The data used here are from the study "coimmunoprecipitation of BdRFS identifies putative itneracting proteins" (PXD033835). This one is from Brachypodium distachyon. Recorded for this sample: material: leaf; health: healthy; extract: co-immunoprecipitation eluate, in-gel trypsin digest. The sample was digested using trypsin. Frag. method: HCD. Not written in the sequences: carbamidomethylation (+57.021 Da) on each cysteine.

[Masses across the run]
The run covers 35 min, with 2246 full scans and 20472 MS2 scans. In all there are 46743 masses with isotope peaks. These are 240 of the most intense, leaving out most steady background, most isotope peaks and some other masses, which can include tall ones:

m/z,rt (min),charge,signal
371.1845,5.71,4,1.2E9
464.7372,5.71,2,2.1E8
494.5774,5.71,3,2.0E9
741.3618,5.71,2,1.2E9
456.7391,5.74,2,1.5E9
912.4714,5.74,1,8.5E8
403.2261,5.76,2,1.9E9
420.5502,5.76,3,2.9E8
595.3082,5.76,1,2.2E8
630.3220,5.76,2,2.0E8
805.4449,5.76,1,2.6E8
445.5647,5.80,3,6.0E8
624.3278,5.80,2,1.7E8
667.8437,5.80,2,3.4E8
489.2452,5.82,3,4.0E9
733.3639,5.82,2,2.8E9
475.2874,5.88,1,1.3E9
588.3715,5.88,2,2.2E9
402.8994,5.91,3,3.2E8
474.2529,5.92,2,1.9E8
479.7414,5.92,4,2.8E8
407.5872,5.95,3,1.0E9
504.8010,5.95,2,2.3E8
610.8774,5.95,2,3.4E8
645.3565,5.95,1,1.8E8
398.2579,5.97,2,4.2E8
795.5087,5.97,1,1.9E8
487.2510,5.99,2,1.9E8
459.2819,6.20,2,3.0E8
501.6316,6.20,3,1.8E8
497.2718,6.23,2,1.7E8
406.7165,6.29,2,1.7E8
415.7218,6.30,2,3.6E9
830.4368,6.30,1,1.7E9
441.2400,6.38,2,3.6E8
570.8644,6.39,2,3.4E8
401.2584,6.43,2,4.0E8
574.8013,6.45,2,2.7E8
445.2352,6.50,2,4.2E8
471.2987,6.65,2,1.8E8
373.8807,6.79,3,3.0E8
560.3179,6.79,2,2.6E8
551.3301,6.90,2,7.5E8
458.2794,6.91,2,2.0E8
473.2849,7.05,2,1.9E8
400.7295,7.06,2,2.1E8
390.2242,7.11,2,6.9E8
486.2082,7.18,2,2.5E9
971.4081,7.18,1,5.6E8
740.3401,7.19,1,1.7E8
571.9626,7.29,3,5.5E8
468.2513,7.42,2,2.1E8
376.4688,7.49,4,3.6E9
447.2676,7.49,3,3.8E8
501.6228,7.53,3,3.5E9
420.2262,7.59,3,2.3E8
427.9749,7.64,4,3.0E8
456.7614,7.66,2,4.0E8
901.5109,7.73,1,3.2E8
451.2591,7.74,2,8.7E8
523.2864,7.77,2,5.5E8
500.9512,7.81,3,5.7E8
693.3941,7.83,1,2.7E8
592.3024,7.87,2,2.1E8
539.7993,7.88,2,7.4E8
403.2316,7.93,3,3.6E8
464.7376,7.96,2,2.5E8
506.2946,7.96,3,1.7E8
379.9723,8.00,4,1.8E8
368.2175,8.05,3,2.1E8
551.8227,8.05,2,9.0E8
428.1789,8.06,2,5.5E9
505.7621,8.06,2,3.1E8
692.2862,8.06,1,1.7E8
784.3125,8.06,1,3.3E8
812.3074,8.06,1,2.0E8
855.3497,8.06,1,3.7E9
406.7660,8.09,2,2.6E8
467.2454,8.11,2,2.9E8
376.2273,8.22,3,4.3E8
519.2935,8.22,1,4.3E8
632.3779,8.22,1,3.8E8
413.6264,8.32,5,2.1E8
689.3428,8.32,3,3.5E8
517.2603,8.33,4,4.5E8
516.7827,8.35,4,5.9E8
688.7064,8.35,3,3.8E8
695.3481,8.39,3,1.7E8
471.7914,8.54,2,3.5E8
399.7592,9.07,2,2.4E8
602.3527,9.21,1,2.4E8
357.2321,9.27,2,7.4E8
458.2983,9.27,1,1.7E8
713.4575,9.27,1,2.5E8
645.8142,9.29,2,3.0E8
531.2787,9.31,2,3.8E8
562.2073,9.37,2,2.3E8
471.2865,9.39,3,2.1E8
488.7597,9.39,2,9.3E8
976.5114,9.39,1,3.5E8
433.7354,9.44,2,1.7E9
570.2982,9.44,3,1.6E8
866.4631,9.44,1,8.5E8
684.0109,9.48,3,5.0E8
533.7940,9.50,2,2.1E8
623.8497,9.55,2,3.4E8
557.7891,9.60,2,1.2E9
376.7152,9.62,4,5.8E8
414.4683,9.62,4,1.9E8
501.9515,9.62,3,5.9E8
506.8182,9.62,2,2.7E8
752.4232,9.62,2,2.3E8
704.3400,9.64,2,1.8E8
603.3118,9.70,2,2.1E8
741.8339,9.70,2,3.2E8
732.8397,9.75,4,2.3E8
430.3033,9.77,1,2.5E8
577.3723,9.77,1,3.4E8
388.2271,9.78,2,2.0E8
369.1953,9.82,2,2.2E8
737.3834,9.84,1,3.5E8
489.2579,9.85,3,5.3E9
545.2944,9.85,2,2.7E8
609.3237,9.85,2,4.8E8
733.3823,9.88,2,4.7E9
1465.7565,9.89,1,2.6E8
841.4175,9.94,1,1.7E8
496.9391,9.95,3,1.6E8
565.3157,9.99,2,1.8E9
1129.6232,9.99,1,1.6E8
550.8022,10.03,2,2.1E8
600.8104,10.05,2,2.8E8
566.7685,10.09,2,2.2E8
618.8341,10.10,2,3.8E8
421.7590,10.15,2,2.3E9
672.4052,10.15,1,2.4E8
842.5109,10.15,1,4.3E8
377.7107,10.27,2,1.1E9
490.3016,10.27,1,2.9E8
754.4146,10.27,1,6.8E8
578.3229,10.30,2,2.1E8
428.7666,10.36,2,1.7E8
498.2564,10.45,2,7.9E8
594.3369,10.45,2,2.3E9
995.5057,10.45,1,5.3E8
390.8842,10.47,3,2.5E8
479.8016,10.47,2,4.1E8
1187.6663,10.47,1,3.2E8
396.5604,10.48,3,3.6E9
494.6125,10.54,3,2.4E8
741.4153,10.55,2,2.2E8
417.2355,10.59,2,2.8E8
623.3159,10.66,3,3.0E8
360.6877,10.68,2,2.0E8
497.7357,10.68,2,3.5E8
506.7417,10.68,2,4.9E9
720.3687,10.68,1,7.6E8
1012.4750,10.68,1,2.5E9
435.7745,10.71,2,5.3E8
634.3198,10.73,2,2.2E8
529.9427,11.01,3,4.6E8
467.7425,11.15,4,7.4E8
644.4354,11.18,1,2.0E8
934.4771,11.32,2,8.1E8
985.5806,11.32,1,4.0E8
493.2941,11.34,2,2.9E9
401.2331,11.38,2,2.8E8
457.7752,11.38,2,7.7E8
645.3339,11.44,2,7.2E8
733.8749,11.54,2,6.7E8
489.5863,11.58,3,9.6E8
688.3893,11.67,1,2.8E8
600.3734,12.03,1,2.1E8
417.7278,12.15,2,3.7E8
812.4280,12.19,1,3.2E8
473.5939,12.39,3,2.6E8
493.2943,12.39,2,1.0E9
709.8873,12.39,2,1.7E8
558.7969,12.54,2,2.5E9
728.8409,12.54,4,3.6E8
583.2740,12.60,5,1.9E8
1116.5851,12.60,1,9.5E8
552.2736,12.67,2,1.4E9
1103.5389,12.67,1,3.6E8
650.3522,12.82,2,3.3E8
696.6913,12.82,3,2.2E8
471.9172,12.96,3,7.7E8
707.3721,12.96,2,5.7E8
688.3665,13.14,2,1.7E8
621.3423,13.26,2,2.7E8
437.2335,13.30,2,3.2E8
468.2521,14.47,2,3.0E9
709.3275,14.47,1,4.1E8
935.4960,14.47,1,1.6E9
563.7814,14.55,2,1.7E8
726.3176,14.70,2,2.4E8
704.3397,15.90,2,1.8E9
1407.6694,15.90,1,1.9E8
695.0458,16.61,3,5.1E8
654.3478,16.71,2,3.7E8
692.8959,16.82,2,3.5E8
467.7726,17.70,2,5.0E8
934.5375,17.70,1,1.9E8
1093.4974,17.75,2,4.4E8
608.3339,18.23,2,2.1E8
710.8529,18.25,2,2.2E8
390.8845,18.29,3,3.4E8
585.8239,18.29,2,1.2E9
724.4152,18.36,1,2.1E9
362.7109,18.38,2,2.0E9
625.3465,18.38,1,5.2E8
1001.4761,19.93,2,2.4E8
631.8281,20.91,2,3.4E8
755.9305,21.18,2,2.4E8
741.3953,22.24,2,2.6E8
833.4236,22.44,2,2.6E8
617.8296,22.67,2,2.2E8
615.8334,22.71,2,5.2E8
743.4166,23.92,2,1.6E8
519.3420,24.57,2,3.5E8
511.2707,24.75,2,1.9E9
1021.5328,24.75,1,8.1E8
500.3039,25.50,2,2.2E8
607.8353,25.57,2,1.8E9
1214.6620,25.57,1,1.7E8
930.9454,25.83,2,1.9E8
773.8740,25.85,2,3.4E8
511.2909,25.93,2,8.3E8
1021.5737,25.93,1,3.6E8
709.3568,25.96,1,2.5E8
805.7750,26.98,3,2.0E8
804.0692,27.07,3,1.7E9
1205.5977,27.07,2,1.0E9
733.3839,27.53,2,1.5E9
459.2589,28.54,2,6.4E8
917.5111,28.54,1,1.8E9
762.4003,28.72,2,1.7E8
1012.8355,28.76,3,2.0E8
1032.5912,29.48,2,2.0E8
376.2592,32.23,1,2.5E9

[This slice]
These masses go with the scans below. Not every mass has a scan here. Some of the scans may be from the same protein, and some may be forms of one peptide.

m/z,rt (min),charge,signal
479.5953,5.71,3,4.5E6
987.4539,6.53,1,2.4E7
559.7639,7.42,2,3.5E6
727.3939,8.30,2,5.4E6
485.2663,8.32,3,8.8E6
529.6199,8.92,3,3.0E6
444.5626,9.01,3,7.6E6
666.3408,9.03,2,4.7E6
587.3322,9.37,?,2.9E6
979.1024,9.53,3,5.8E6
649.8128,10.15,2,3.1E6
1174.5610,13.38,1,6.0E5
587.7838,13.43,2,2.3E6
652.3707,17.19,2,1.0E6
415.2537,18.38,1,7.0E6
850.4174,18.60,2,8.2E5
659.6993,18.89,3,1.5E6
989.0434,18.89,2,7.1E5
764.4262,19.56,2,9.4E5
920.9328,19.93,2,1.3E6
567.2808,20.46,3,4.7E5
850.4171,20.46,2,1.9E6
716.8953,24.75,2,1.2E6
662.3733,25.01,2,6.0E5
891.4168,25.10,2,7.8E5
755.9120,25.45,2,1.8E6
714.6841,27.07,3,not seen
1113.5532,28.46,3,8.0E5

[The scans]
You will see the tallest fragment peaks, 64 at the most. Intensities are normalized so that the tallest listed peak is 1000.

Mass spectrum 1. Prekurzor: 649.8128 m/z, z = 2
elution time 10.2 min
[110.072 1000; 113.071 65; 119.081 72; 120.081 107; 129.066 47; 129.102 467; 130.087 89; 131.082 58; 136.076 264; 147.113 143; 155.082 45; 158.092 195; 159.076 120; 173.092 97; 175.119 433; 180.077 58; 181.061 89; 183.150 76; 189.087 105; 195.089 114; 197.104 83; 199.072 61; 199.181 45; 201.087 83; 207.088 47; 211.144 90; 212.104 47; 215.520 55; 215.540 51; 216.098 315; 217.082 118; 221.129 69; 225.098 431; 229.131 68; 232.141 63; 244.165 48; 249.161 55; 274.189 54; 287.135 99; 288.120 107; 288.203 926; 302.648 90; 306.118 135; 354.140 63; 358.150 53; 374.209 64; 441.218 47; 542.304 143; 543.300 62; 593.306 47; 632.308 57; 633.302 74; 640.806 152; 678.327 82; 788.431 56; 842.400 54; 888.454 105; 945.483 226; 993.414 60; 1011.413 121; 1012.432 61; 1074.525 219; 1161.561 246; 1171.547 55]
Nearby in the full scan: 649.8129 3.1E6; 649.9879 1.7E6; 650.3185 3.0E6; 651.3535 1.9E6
Candidate: HSEGPISGMDIR (prob. 0.99)
From: Amine oxidase (LOC100845872, I1IWH5)
Peaks accounted for:
y1: 175.12
y2: 288.20
y6: 678.33
y8: 888.45
y9: 945.48
y10: 1074.53
y11: 1161.56
b2: 225.10
b3: 354.14
b10: 1011.41
y1-NH3: 158.09
b2-H2O: 207.09
b10-H2O: 993.41
a2: 197.10
precursor-H2O++: 640.81
GP internal: 155.08
PI-CO internal: 183.15
SE-CO internal: 189.09
SE-H2O internal: 199.07
PI internal: 211.14
SE internal: 217.08
immonium H: 110.07

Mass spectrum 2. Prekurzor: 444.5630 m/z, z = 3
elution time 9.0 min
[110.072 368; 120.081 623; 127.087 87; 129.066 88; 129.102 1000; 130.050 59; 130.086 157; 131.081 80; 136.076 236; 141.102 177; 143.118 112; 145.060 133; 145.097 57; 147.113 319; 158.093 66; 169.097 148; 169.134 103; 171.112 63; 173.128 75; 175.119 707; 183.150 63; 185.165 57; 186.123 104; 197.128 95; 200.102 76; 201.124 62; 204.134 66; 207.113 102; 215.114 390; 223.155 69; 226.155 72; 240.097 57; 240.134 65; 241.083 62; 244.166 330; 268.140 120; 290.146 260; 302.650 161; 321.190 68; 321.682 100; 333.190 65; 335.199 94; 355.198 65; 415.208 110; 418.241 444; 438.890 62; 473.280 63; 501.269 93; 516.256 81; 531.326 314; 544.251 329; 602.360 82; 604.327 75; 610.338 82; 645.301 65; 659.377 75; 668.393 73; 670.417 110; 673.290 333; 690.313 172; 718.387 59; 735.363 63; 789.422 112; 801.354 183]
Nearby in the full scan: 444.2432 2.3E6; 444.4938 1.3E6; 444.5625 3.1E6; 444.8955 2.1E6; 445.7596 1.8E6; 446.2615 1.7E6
Candidate: (pyro)-QRFEEQLKDR (prob. 0.99)
From: Lysine--tRNA ligase (LOC100844748, I1GQJ1)
Peaks accounted for:
y1: 175.12
y2: 290.15
y3: 418.24
y4: 531.33
y5: 659.38
b2: 268.14
b3: 415.21
b4: 544.25
b5: 673.29
b6: 801.35
y1-NH3: 158.09
y5-H2O++: 321.19
y5-NH3++: 321.68
a4: 516.26
a5: 645.30
precursor-NH3+++: 438.89
immonium F: 120.08

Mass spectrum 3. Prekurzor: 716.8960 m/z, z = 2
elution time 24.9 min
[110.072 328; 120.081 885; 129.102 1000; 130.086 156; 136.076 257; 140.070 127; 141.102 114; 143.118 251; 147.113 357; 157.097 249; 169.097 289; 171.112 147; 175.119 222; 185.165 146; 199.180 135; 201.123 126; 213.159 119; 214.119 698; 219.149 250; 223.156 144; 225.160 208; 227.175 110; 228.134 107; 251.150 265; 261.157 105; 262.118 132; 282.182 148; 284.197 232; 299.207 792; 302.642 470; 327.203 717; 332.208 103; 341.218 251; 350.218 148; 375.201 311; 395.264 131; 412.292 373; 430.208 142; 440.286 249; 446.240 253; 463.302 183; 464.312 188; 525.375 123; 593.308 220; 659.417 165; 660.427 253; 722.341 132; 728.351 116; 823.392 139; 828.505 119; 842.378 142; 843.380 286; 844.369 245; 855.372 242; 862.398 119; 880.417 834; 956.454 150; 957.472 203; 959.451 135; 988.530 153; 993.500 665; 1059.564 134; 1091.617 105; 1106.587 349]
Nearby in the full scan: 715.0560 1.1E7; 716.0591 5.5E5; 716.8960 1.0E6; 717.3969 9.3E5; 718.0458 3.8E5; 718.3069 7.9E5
Candidate: GVGLILGTEFANNK (prob. 0.99)
From: 4-aminobutyrate--pyruvate transaminase (LOC100839166, I1J1T1)
Peaks accounted for:
y1: 147.11
y2: 261.16
y3: 375.20
y4: 446.24
y5: 593.31
y6: 722.34
y7: 823.39
y8: 880.42
y9: 993.50
y10: 1106.59
b2: 157.10
b3: 214.12
b4: 327.20
b5: 440.29
y1-NH3: 130.09
y8-H2O: 862.40
a2: 129.10
a4: 299.21
a5: 412.29
GL-CO internal: 143.12
GL internal: 171.11
LI-CO internal: 199.18
LI internal: 227.18
GLI internal: 284.20
immonium F: 120.08

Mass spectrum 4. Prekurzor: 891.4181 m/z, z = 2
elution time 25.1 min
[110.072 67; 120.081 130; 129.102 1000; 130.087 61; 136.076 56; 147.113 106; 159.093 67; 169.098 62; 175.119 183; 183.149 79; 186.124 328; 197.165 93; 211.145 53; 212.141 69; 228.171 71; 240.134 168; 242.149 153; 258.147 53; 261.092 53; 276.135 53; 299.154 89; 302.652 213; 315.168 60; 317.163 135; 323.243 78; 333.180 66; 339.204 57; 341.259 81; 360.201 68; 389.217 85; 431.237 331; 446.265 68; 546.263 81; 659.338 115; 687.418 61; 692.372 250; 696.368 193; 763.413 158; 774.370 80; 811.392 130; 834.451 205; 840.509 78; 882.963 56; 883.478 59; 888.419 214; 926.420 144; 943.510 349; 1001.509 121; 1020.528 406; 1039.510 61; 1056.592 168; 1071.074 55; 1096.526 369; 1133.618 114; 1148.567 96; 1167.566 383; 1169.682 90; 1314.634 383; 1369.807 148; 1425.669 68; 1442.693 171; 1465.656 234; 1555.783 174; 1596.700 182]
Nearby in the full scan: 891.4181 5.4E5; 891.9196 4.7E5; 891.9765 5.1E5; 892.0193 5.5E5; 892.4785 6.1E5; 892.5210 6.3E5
Candidate: MEGSN(deam)EIWAAPLSGYR (prob. 0.60) / MEGSNEIWAAPLSGYR selected as M+1 (prob. 0.30)
The extra dalton could be deamidation or an isotope peak.
From: Alpha-galactosidase (LOC100831151, A0A0Q3FC45)
Peaks accounted for (top candidate):
y1: 175.12
y6: 692.37
y7: 763.41
y8: 834.45
y9: 1020.53
y10: 1133.62
b2: 261.09
immonium Y: 136.08
immonium W: 159.09

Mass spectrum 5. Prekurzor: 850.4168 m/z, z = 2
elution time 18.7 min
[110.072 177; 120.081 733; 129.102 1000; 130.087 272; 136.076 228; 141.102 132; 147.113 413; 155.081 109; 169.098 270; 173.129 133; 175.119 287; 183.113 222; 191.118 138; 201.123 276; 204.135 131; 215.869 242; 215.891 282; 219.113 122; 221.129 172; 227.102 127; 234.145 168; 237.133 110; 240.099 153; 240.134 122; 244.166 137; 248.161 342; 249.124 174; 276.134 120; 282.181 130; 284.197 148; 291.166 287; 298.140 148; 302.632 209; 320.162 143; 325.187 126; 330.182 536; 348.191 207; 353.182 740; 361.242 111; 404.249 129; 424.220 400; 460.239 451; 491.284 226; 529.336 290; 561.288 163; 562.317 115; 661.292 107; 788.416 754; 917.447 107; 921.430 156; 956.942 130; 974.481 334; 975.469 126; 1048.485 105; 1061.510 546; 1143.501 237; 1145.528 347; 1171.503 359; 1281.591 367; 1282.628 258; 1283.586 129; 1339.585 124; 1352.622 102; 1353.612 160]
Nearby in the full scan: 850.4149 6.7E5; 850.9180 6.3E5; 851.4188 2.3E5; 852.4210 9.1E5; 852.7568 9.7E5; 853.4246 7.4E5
Candidate: VTFAGYSGEPEASISGK (prob. 0.99)
From: methionine--tRNA ligase (LOC100833517, I1H822)
Peaks accounted for:
y1: 147.11
y2: 204.14
y3: 291.17
y4: 404.25
y5: 491.28
y6: 562.32
y8: 788.42
y9: 917.45
y10: 974.48
y11: 1061.51
y13: 1281.59
y14: 1352.62
b2: 201.12
b3: 348.19
y1-H2O: 129.10
y1-NH3: 130.09
b2-H2O: 183.11
b3-H2O: 330.18
a2: 173.13
FAG internal: 276.13
PEA internal: 298.14
TFA internal: 320.16
immonium F: 120.08
immonium Y: 136.08

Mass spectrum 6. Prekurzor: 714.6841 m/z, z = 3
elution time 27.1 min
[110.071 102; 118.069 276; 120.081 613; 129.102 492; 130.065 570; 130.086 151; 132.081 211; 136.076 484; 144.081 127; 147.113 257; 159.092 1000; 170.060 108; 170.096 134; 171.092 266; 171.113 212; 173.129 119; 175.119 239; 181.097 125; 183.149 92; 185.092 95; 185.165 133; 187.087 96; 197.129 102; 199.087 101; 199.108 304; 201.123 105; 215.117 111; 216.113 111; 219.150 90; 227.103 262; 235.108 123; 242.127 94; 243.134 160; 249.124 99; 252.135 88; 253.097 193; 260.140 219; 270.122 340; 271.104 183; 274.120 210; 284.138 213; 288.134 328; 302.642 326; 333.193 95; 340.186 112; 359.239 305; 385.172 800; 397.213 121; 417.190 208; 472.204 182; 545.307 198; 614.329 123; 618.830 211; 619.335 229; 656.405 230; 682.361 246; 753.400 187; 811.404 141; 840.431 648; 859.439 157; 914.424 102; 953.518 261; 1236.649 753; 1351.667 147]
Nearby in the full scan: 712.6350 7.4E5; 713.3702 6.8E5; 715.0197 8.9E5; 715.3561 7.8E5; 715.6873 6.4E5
Candidate: WTFSPTADPWISAHADLAR (prob. 0.99)
From: Alpha/beta hydrolase fold-3 domain-containing protein (LOC100830753, I1IAR8)
Peaks accounted for:
y1: 175.12
y3: 359.24
y5: 545.31
y6: 682.36
y7: 753.40
y8: 840.43
y9: 953.52
y11: 1236.65
y11++: 618.83
y12: 1351.67
b2: 288.13
b2-H2O: 270.12
b3-H2O: 417.19
a2: 260.14
PTAD internal: 385.17
immonium H: 110.07
immonium F: 120.08
immonium W: 159.09
y11++ isotope: 619.34

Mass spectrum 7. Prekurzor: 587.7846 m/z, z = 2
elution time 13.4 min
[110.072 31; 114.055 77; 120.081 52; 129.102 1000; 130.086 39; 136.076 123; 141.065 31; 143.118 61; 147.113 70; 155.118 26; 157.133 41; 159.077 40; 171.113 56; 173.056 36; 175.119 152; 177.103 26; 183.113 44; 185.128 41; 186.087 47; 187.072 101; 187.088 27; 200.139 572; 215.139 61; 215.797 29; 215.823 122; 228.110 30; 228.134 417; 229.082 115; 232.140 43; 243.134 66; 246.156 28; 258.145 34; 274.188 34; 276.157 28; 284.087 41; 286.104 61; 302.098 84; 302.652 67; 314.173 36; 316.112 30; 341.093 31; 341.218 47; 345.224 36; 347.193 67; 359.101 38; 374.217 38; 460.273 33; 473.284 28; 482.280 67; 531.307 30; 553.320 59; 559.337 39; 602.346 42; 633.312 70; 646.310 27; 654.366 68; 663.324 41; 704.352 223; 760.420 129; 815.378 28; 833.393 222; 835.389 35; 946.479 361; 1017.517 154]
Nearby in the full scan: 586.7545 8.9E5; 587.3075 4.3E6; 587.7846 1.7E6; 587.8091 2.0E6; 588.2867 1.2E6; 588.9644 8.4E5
Candidate: (ac)-ADGEGTAALAEK (prob. 0.99)
From: Lysine--tRNA ligase (LOC100844748, I1GQJ1)
Peaks accounted for:
y1: 147.11
y2: 276.16
y3: 347.19
y4: 460.27
y5: 531.31
y6: 602.35
y8: 760.42
y10: 946.48
b1: 114.06
b2: 229.08
b3: 286.10
y1-H2O: 129.10
y1-NH3: 130.09
y2-H2O: 258.15

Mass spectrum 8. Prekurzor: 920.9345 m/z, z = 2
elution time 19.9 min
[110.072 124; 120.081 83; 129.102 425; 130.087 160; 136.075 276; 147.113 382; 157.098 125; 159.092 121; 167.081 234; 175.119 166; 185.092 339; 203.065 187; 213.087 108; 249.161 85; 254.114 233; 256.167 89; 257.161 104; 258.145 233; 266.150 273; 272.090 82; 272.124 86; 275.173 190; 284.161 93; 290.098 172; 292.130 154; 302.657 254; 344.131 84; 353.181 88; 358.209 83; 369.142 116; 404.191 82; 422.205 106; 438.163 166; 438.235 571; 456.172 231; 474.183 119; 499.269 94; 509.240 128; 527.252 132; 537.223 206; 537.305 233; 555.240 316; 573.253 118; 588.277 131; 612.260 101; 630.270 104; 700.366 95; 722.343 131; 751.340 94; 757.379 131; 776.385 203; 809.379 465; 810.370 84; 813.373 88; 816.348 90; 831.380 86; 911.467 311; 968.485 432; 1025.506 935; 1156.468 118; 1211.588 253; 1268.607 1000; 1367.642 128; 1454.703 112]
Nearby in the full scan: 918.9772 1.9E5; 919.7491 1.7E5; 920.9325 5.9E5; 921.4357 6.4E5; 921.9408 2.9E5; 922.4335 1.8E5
Candidate: SDSPSVGWGGPGGYVYQK (prob. 0.99)
From: Methylenetetrahydrofolate reductase (LOC100846793, I1GLP9)
Peaks accounted for:
y1: 147.11
y2: 275.17
y3: 438.24
y4: 537.31
y5: 700.37
y6: 757.38
y8: 911.47
y9: 968.49
y10: 1025.51
y11: 1211.59
y12: 1268.61
y14: 1454.70
y15++: 776.39
b2: 203.07
b3: 290.10
b5: 474.18
b6: 573.25
b7: 630.27
b8: 816.35
y1-H2O: 129.10
y1-NH3: 130.09
y2-H2O: 257.16
y2-NH3: 258.15
b3-H2O: 272.09
b4-H2O: 369.14
b5-H2O: 456.17
b6-H2O: 555.24
b7-H2O: 612.26
VG internal: 157.10
SP-H2O internal: 167.08
SP internal: 185.09
SPS-H2O internal: 254.11
PSV-H2O internal: 266.15
SPS internal: 272.12
PSV internal: 284.16
YQ internal: 292.13
immonium Y: 136.08
immonium W: 159.09

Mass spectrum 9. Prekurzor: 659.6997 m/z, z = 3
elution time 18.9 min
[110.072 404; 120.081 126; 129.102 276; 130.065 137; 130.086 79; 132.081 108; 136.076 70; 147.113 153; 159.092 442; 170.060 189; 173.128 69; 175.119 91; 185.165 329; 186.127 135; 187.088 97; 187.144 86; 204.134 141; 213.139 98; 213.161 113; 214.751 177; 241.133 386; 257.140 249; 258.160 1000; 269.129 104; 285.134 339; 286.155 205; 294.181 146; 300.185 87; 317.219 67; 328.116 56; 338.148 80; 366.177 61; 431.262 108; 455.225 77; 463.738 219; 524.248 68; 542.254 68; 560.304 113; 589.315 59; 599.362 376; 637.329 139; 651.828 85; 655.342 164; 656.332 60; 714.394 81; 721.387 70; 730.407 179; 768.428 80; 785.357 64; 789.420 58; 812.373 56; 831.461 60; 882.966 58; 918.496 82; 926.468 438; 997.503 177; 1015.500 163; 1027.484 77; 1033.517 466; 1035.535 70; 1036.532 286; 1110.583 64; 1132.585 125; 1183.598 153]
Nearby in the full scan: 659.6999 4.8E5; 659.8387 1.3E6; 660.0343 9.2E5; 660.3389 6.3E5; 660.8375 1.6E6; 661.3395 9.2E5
Candidate: IVPGGTAASLLAPDDPAQKR (prob. 0.90)
From: Amine oxidase (LOC100845872, I1IWH5)
Peaks accounted for:
y1: 175.12
y5: 599.36
y5++: 300.19
y6: 714.39
y8: 926.47
y8++: 463.74
y9: 997.50
y10: 1110.58
y18++: 882.97
b2: 213.16
y8-NH3++: 455.23
a2: 185.17
PDD internal: 328.12

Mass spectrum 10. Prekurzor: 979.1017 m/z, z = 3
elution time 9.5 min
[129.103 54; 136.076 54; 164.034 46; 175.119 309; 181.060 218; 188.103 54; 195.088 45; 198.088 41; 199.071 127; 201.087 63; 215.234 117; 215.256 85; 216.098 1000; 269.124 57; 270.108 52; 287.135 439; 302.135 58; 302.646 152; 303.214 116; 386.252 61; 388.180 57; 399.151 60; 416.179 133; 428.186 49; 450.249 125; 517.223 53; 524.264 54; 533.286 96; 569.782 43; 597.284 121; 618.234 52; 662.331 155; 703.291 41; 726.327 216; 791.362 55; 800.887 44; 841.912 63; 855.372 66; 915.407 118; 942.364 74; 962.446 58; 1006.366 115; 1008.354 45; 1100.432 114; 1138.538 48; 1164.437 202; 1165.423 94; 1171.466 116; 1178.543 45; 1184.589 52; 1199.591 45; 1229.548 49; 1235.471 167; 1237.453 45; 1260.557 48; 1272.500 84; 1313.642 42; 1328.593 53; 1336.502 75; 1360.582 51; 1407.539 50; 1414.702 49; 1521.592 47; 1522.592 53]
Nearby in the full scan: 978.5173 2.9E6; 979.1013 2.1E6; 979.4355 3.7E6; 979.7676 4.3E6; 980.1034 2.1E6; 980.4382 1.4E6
Candidate: unidentified

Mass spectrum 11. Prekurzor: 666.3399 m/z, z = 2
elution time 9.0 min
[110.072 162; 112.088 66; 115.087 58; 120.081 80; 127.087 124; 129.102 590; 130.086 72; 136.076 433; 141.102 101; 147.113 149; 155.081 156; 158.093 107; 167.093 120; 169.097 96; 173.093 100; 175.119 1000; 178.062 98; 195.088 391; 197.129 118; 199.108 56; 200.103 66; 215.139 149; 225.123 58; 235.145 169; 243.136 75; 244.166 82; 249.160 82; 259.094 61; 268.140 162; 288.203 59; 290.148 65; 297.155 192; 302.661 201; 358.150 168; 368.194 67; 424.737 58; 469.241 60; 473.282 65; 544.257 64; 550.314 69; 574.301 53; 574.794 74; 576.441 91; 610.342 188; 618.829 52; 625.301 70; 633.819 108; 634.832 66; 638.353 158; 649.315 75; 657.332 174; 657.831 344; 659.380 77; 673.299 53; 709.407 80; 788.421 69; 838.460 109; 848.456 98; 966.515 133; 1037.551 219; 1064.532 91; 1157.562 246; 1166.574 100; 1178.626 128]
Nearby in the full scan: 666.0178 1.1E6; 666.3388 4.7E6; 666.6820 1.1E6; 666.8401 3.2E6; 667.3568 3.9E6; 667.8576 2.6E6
The same neutral mass as scan 2, at another charge and at about the same time. Shared peaks include that scan's b2, b4, b5, y1, y2 and y5.
Candidate: (pyro)-QRFEEQLKDR (prob. 0.99)
From: Lysine--tRNA ligase (LOC100844748, I1GQJ1)
Peaks accounted for:
y1: 175.12
y2: 290.15
y5: 659.38
y6: 788.42
y8: 1064.53
b2: 268.14
b4: 544.26
b5: 673.30
b9: 1157.56
y1-NH3: 158.09
precursor-H2O++: 657.33
precursor-NH3++: 657.83
immonium R-NH3: 112.09
immonium F: 120.08

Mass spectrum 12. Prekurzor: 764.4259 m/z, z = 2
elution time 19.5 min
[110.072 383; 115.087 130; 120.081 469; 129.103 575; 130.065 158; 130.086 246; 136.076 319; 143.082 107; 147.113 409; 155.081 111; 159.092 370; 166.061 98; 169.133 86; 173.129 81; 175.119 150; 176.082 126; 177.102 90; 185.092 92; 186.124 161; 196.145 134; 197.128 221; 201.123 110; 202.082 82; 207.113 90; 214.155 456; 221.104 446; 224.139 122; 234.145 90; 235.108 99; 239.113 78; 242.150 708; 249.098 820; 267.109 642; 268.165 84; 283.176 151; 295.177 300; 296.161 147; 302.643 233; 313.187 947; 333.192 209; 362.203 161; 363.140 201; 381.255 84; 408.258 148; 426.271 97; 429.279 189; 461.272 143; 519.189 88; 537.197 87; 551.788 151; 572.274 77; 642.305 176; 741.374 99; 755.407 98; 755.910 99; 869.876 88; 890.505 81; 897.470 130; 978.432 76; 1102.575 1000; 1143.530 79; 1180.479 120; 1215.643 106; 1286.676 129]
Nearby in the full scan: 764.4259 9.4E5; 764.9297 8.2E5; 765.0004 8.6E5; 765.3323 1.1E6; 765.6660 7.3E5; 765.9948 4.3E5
Candidate: QLALPDTTQVVGASK (prob. 0.99)
From: Acyl carrier protein (LOC100840141, I1I9A1)
Peaks accounted for:
y1: 147.11
y2: 234.15
y4: 362.20
y5: 461.27
y11: 1102.58
y11++: 551.79
b2: 242.15
b3: 313.19
b4: 426.27
y1-H2O: 129.10
y1-NH3: 130.09
b2-H2O: 224.14
b3-H2O: 295.18
b3-NH3: 296.16
b4-H2O: 408.26
a2: 214.16
precursor-NH3++: 755.91
PDTTQV internal: 642.31

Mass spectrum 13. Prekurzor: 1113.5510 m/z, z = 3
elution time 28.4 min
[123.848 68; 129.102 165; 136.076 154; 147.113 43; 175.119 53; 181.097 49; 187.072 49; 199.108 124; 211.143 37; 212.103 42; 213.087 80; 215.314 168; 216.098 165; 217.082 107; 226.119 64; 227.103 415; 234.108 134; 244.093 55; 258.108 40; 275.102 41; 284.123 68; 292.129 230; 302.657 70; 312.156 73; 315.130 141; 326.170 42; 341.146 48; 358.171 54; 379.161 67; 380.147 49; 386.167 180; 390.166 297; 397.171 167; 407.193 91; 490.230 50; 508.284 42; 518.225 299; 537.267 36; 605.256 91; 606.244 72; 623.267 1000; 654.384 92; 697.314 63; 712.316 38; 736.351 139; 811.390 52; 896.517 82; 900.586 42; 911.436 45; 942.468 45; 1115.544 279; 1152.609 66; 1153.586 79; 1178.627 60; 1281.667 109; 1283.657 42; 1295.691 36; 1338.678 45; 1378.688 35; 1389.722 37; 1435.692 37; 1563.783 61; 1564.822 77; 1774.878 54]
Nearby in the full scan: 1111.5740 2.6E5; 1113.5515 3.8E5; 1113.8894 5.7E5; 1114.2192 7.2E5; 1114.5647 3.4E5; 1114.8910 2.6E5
Candidate: DAAGAPDVLTKLEGPQPNPIDTSDTVIPEYQS (prob. 0.90)
From: Plastid lipid-associated protein/fibrillin conserved domain-containing protein (LOC100832297, I1J335)
Peaks accounted for:
y2: 234.11
y3: 397.17
y5: 623.27
y6: 736.35
b2: 187.07
b3: 258.11
b4: 315.13
b5: 386.17
b8: 697.31
b10: 911.44
b12: 1152.61
b13: 1281.67
b14: 1338.68
b16: 1563.78
b18: 1774.88
y2-H2O: 216.10
y2-NH3: 217.08
y3-H2O: 379.16
y3-NH3: 380.15
y5-H2O: 605.26
y5-NH3: 606.24
a5: 358.17
PE-CO internal: 199.11
PI internal: 211.14
PN internal: 212.10
PD internal: 213.09
PQ internal: 226.12
PE internal: 227.10
APD internal: 284.12
YQ internal: 292.13
PDV internal: 312.16
PID internal: 326.17
GAPD internal: 341.15
PEY internal: 390.17
PEYQ internal: 518.23
PNPID internal: 537.27
PDVLTK internal: 654.38
immonium Y: 136.08

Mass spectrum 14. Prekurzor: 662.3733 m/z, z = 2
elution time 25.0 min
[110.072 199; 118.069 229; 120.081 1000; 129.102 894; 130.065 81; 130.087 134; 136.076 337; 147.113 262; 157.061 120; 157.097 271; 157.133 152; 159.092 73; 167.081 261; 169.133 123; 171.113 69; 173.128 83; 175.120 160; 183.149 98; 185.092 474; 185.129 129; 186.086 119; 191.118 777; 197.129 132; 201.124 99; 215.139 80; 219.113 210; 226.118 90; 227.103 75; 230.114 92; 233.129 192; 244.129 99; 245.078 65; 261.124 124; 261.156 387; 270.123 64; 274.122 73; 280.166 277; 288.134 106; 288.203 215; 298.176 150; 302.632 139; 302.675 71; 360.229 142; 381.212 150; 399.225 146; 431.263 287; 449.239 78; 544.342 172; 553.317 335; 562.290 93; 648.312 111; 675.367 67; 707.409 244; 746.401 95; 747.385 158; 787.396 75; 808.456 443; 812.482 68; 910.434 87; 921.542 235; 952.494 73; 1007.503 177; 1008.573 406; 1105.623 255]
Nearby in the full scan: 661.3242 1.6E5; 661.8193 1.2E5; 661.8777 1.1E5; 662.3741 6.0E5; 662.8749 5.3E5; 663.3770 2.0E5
Candidate: AFPSLTYIAVNK (prob. 0.99)
From: Methylenetetrahydrofolate reductase (LOC100846793, I1GLP9)
Peaks accounted for:
y1: 147.11
y2: 261.16
y4: 431.26
y5: 544.34
y6: 707.41
y7: 808.46
y8: 921.54
y9: 1008.57
y10: 1105.62
y10++: 553.32
b2: 219.11
y1-H2O: 129.10
y1-NH3: 130.09
y2-NH3: 244.13
a2: 191.12
PS-CO internal: 157.10
IA-CO internal: 157.13
PS-H2O internal: 167.08
AV internal: 171.11
SL-CO internal: 173.13
PS internal: 185.09
IA internal: 185.13
LT-H2O internal: 197.13
SL internal: 201.12
LT internal: 215.14
PSL-H2O internal: 280.17
PSL internal: 298.18
PSLT internal: 399.23
TYIA internal: 449.24
PSLTY internal: 562.29
PSLTYI internal: 675.37
immonium F: 120.08
immonium Y: 136.08

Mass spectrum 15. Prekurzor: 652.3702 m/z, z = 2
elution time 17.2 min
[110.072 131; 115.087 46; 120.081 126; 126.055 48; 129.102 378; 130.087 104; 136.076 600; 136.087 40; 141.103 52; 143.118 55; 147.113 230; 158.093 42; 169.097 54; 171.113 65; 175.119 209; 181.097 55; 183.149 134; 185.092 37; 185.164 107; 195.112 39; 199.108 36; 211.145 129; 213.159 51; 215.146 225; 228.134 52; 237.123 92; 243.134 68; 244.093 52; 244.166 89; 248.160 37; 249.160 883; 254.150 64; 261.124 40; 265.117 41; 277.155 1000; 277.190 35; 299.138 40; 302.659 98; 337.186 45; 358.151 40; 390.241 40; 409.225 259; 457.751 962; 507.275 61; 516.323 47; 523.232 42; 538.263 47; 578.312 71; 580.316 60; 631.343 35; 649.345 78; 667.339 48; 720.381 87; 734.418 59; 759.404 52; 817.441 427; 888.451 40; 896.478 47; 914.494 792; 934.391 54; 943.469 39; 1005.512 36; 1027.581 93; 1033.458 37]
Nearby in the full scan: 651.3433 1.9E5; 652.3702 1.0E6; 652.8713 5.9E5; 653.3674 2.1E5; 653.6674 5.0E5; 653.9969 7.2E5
Candidate: LYLPPAAATASTK (prob. 0.99)
From: Alpha/beta hydrolase fold-3 domain-containing protein (LOC100830753, I1IAR8)
Peaks accounted for:
y1: 147.11
y2: 248.16
y5: 507.28
y6: 578.31
y7: 649.35
y8: 720.38
y9: 817.44
y9++: 409.23
y10: 914.49
y10++: 457.75
y11: 1027.58
b2: 277.16
b3: 390.24
y1-H2O: 129.10
y1-NH3: 130.09
y7-H2O: 631.34
y10-H2O: 896.48
a2: 249.16
PA-CO internal: 141.10
PA internal: 169.10
LP-CO internal: 183.15
PP internal: 195.11
LP internal: 211.15
PPAA internal: 337.19
immonium Y: 136.08

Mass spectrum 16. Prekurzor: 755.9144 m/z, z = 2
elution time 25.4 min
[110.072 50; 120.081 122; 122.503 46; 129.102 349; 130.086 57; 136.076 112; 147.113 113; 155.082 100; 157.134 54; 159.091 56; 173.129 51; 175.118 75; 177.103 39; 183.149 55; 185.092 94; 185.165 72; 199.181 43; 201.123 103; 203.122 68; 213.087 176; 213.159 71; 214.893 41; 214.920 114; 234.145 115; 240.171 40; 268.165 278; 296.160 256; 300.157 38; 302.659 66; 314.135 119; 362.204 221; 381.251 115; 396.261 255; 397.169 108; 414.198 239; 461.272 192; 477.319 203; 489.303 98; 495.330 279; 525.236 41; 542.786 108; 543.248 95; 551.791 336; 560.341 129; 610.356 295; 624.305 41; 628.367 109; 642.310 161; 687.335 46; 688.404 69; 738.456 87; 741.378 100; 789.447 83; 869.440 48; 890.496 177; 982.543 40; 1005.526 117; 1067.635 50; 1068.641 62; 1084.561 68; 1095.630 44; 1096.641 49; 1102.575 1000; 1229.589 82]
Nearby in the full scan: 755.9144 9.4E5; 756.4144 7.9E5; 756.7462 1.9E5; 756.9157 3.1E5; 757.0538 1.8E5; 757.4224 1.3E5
Relative to scan 12, this peptide measures about 17.02 Da lighter. The peaks in common include that scan's y1, y2, y4, y5, y11 and y11++. Moved by the same mass: scan 12's b3 to 296.16.
Candidate: (pyro)-QLALPDTTQVVGASK (prob. 0.99)
From: Acyl carrier protein (LOC100840141, I1I9A1)
Peaks accounted for:
y1: 147.11
y2: 234.15
y4: 362.20
y5: 461.27
y6: 560.34
y7: 688.40
y8: 789.45
y9: 890.50
y10: 1005.53
y11: 1102.58
y11++: 551.79
b3: 296.16
y1-H2O: 129.10
y1-NH3: 130.09
y11-H2O: 1084.56
y11-H2O++: 542.79
a3: 268.17
PD-CO internal: 185.09
PD internal: 213.09
PDT internal: 314.14
PDTTQV internal: 642.31

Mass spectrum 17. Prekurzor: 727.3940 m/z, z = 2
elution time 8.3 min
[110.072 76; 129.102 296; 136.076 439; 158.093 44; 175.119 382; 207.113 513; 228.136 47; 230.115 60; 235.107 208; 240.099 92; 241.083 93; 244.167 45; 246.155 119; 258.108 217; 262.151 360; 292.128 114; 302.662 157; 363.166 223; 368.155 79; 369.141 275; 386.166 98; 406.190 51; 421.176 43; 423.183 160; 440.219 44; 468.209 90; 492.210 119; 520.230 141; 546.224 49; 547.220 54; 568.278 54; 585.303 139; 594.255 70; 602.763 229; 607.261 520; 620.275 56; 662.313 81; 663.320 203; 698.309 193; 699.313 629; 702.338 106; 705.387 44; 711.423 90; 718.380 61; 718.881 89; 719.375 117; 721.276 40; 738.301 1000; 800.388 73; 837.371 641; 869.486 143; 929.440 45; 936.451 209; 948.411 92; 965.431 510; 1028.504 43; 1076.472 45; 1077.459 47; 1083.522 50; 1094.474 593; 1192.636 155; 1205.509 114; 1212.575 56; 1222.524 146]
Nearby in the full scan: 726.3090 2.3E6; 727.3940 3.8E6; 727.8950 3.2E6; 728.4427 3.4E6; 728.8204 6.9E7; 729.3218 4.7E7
Candidate: LGVRVETNPPESR (prob. 0.90)
From: (S)-ureidoglycine aminohydrolase cupin domain-containing protein (LOC100825165, I1IY41)
Peaks accounted for:
y1: 175.12
y2: 262.15
y5: 585.30
y7: 800.39
y8: 929.44
y9: 1028.50
b8: 869.49
b11: 1192.64
y1-NH3: 158.09
y5-NH3: 568.28
precursor-H2O++: 718.38
precursor-NH3++: 718.88

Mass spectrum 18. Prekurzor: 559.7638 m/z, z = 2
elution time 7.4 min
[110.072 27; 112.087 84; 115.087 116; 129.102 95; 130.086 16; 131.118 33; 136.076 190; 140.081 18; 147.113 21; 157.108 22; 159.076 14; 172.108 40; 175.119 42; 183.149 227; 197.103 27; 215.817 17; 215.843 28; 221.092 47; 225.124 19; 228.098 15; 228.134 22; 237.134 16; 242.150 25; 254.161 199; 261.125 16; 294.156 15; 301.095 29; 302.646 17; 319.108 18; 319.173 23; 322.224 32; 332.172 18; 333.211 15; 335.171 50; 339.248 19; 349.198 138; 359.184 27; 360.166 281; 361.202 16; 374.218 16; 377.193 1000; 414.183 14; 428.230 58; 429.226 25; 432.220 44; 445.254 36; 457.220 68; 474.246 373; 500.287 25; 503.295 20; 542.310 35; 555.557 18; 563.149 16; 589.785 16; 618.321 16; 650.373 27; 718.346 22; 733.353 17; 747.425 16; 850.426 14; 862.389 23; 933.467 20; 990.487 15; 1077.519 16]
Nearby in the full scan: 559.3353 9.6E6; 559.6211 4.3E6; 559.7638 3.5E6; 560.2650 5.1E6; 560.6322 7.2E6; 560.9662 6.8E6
Candidate: unidentified

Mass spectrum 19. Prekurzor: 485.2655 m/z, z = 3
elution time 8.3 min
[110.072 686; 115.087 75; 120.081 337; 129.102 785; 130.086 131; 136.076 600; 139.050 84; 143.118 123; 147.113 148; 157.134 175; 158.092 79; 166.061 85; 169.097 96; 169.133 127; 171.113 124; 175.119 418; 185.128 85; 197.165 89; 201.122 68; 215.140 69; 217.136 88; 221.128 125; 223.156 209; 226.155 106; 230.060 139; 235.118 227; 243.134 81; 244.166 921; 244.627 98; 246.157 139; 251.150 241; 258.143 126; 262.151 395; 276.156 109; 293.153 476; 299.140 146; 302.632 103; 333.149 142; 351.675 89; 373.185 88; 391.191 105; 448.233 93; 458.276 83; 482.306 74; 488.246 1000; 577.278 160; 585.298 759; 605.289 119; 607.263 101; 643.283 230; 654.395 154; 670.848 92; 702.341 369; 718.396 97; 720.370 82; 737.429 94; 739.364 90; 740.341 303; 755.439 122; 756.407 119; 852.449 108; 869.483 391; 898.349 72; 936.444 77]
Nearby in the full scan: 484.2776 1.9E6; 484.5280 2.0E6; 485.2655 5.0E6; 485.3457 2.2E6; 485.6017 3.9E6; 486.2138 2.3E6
The same neutral mass as scan 17, at another charge and at about the same time. Shared peaks include scan 17's b8, y1, y2 and y5.
Candidate: LGVRVETNPPESR (prob. 0.99)
From: (S)-ureidoglycine aminohydrolase cupin domain-containing protein (LOC100825165, I1IY41)
Peaks accounted for:
y1: 175.12
y2: 262.15
y3: 391.19
y4: 488.25
y4++: 244.63
y5: 585.30
y5++: 293.15
y12++: 670.85
b2: 171.11
b6: 654.40
b7: 755.44
b8: 869.48
y1-NH3: 158.09
y3-H2O: 373.19
b7-H2O: 737.43
b8-NH3: 852.45
a2: 143.12

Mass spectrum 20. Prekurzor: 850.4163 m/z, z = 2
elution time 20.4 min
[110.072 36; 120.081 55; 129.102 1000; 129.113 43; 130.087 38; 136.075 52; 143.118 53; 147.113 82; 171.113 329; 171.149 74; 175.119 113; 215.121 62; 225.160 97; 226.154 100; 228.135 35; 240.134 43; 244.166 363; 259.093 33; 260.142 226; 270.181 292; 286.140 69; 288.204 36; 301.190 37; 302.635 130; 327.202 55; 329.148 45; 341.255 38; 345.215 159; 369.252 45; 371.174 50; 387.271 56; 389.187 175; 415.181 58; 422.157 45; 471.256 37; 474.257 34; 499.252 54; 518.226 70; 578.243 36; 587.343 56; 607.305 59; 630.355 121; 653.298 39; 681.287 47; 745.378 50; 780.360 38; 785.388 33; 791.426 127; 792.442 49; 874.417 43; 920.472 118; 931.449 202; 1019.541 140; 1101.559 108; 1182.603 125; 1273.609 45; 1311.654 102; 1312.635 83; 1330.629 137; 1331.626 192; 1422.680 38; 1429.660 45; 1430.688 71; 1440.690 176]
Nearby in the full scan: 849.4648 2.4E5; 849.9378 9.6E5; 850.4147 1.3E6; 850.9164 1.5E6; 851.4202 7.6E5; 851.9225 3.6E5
Candidate: MKEEYVEGFLETPK (prob. 0.99)
From: Plastid lipid-associated protein/fibrillin conserved domain-containing protein (LOC100832297, I1J335)
Peaks accounted for:
y1: 147.11
y2: 244.17
y3: 345.22
y4: 474.26
y5: 587.34
y7: 791.43
y8: 920.47
y9: 1019.54
y10: 1182.60
y11: 1311.65
y12: 1440.69
b2: 260.14
b3: 389.19
b4: 518.23
b5: 681.29
b6: 780.36
y1-H2O: 129.10
y1-NH3: 130.09
y2-H2O: 226.15
y3-H2O: 327.20
y12-H2O: 1422.68
b3-H2O: 371.17
a5: 653.30
VEG internal: 286.14
EEY internal: 422.16
immonium F: 120.08
immonium Y: 136.08

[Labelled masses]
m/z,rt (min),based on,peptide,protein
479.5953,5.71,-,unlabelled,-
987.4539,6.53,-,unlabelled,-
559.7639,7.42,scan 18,unlabelled,-
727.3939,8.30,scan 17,LGVRVETNPPESR,(S)-ureidoglycine aminohydrolase cupin domain-containing protein (I1IY41)
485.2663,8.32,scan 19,LGVRVETNPPESR,(S)-ureidoglycine aminohydrolase cupin domain-containing protein (I1IY41)
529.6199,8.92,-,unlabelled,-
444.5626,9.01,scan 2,(pyro)-QRFEEQLKDR,Lysine--tRNA ligase (I1GQJ1)
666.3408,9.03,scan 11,(pyro)-QRFEEQLKDR,Lysine--tRNA ligase (I1GQJ1)
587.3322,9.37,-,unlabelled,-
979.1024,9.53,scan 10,unlabelled,-
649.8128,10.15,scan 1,HSEGPISGMDIR,Amine oxidase (I1IWH5)
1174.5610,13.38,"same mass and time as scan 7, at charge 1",(ac)-ADGEGTAALAEK,Lysine--tRNA ligase (I1GQJ1)
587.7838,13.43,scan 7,(ac)-ADGEGTAALAEK,Lysine--tRNA ligase (I1GQJ1)
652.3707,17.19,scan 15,LYLPPAAATASTK,Alpha/beta hydrolase fold-3 domain-containing protein (I1IAR8)
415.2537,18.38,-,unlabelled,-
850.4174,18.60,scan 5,VTFAGYSGEPEASISGK,methionine--tRNA ligase (I1H822)
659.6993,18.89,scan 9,IVPGGTAASLLAPDDPAQKR,Amine oxidase (I1IWH5)
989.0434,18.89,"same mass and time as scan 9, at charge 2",IVPGGTAASLLAPDDPAQKR,Amine oxidase (I1IWH5)
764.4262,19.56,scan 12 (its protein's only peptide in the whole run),QLALPDTTQVVGASK,Acyl carrier protein (I1I9A1) (rests on one peptide)
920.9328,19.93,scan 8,SDSPSVGWGGPGGYVYQK,Methylenetetrahydrofolate reductase (I1GLP9)
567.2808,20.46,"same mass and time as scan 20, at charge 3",MKEEYVEGFLETPK,Plastid lipid-associated protein/fibrillin conserved domain-containing protein (I1J335)
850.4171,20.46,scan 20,MKEEYVEGFLETPK,Plastid lipid-associated protein/fibrillin conserved domain-containing protein (I1J335)
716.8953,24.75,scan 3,GVGLILGTEFANNK,4-aminobutyrate--pyruvate transaminase (I1J1T1)
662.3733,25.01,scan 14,AFPSLTYIAVNK,Methylenetetrahydrofolate reductase (I1GLP9)
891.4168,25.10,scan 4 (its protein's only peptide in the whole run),MEGSN(deam)EIWAAPLSGYR (uncertain),Alpha-galactosidase (A0A0Q3FC45) (rests on one peptide)
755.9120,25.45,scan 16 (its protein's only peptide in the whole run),(pyro)-QLALPDTTQVVGASK,Acyl carrier protein (I1I9A1) (rests on one peptide)
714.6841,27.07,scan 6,WTFSPTADPWISAHADLAR,Alpha/beta hydrolase fold-3 domain-containing protein (I1IAR8)
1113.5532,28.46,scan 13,DAAGAPDVLTKLEGPQPNPIDTSDTVIPEYQS,Plastid lipid-associated protein/fibrillin conserved domain-containing protein (I1J335)

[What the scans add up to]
- Scans 1 and 9: 2 peptides of Amine oxidase (LOC100845872, I1IWH5). These scans cover residues 428-439 and 599-618 of its 729 residues.
- Scans 2, 7 and 11: 2 peptides of Lysine--tRNA ligase (LOC100844748, I1GQJ1). These scans cover residues 2-13 and 531-540 of its 598 residues.
- Scans 6 and 15: 2 peptides of Alpha/beta hydrolase fold-3 domain-containing protein (LOC100830753, I1IAR8). These scans cover residues 63-75 and 138-156 of its 316 residues.
- Scans 8 and 14: 2 peptides of Methylenetetrahydrofolate reductase (LOC100846793, I1GLP9). These scans cover residues 450-467 and 488-499 of its 594 residues.
- Scans 13 and 20: 2 peptides of Plastid lipid-associated protein/fibrillin conserved domain-containing protein (LOC100832297, I1J335). These scans cover residues 192-205 and 267-298 of its 298 residues.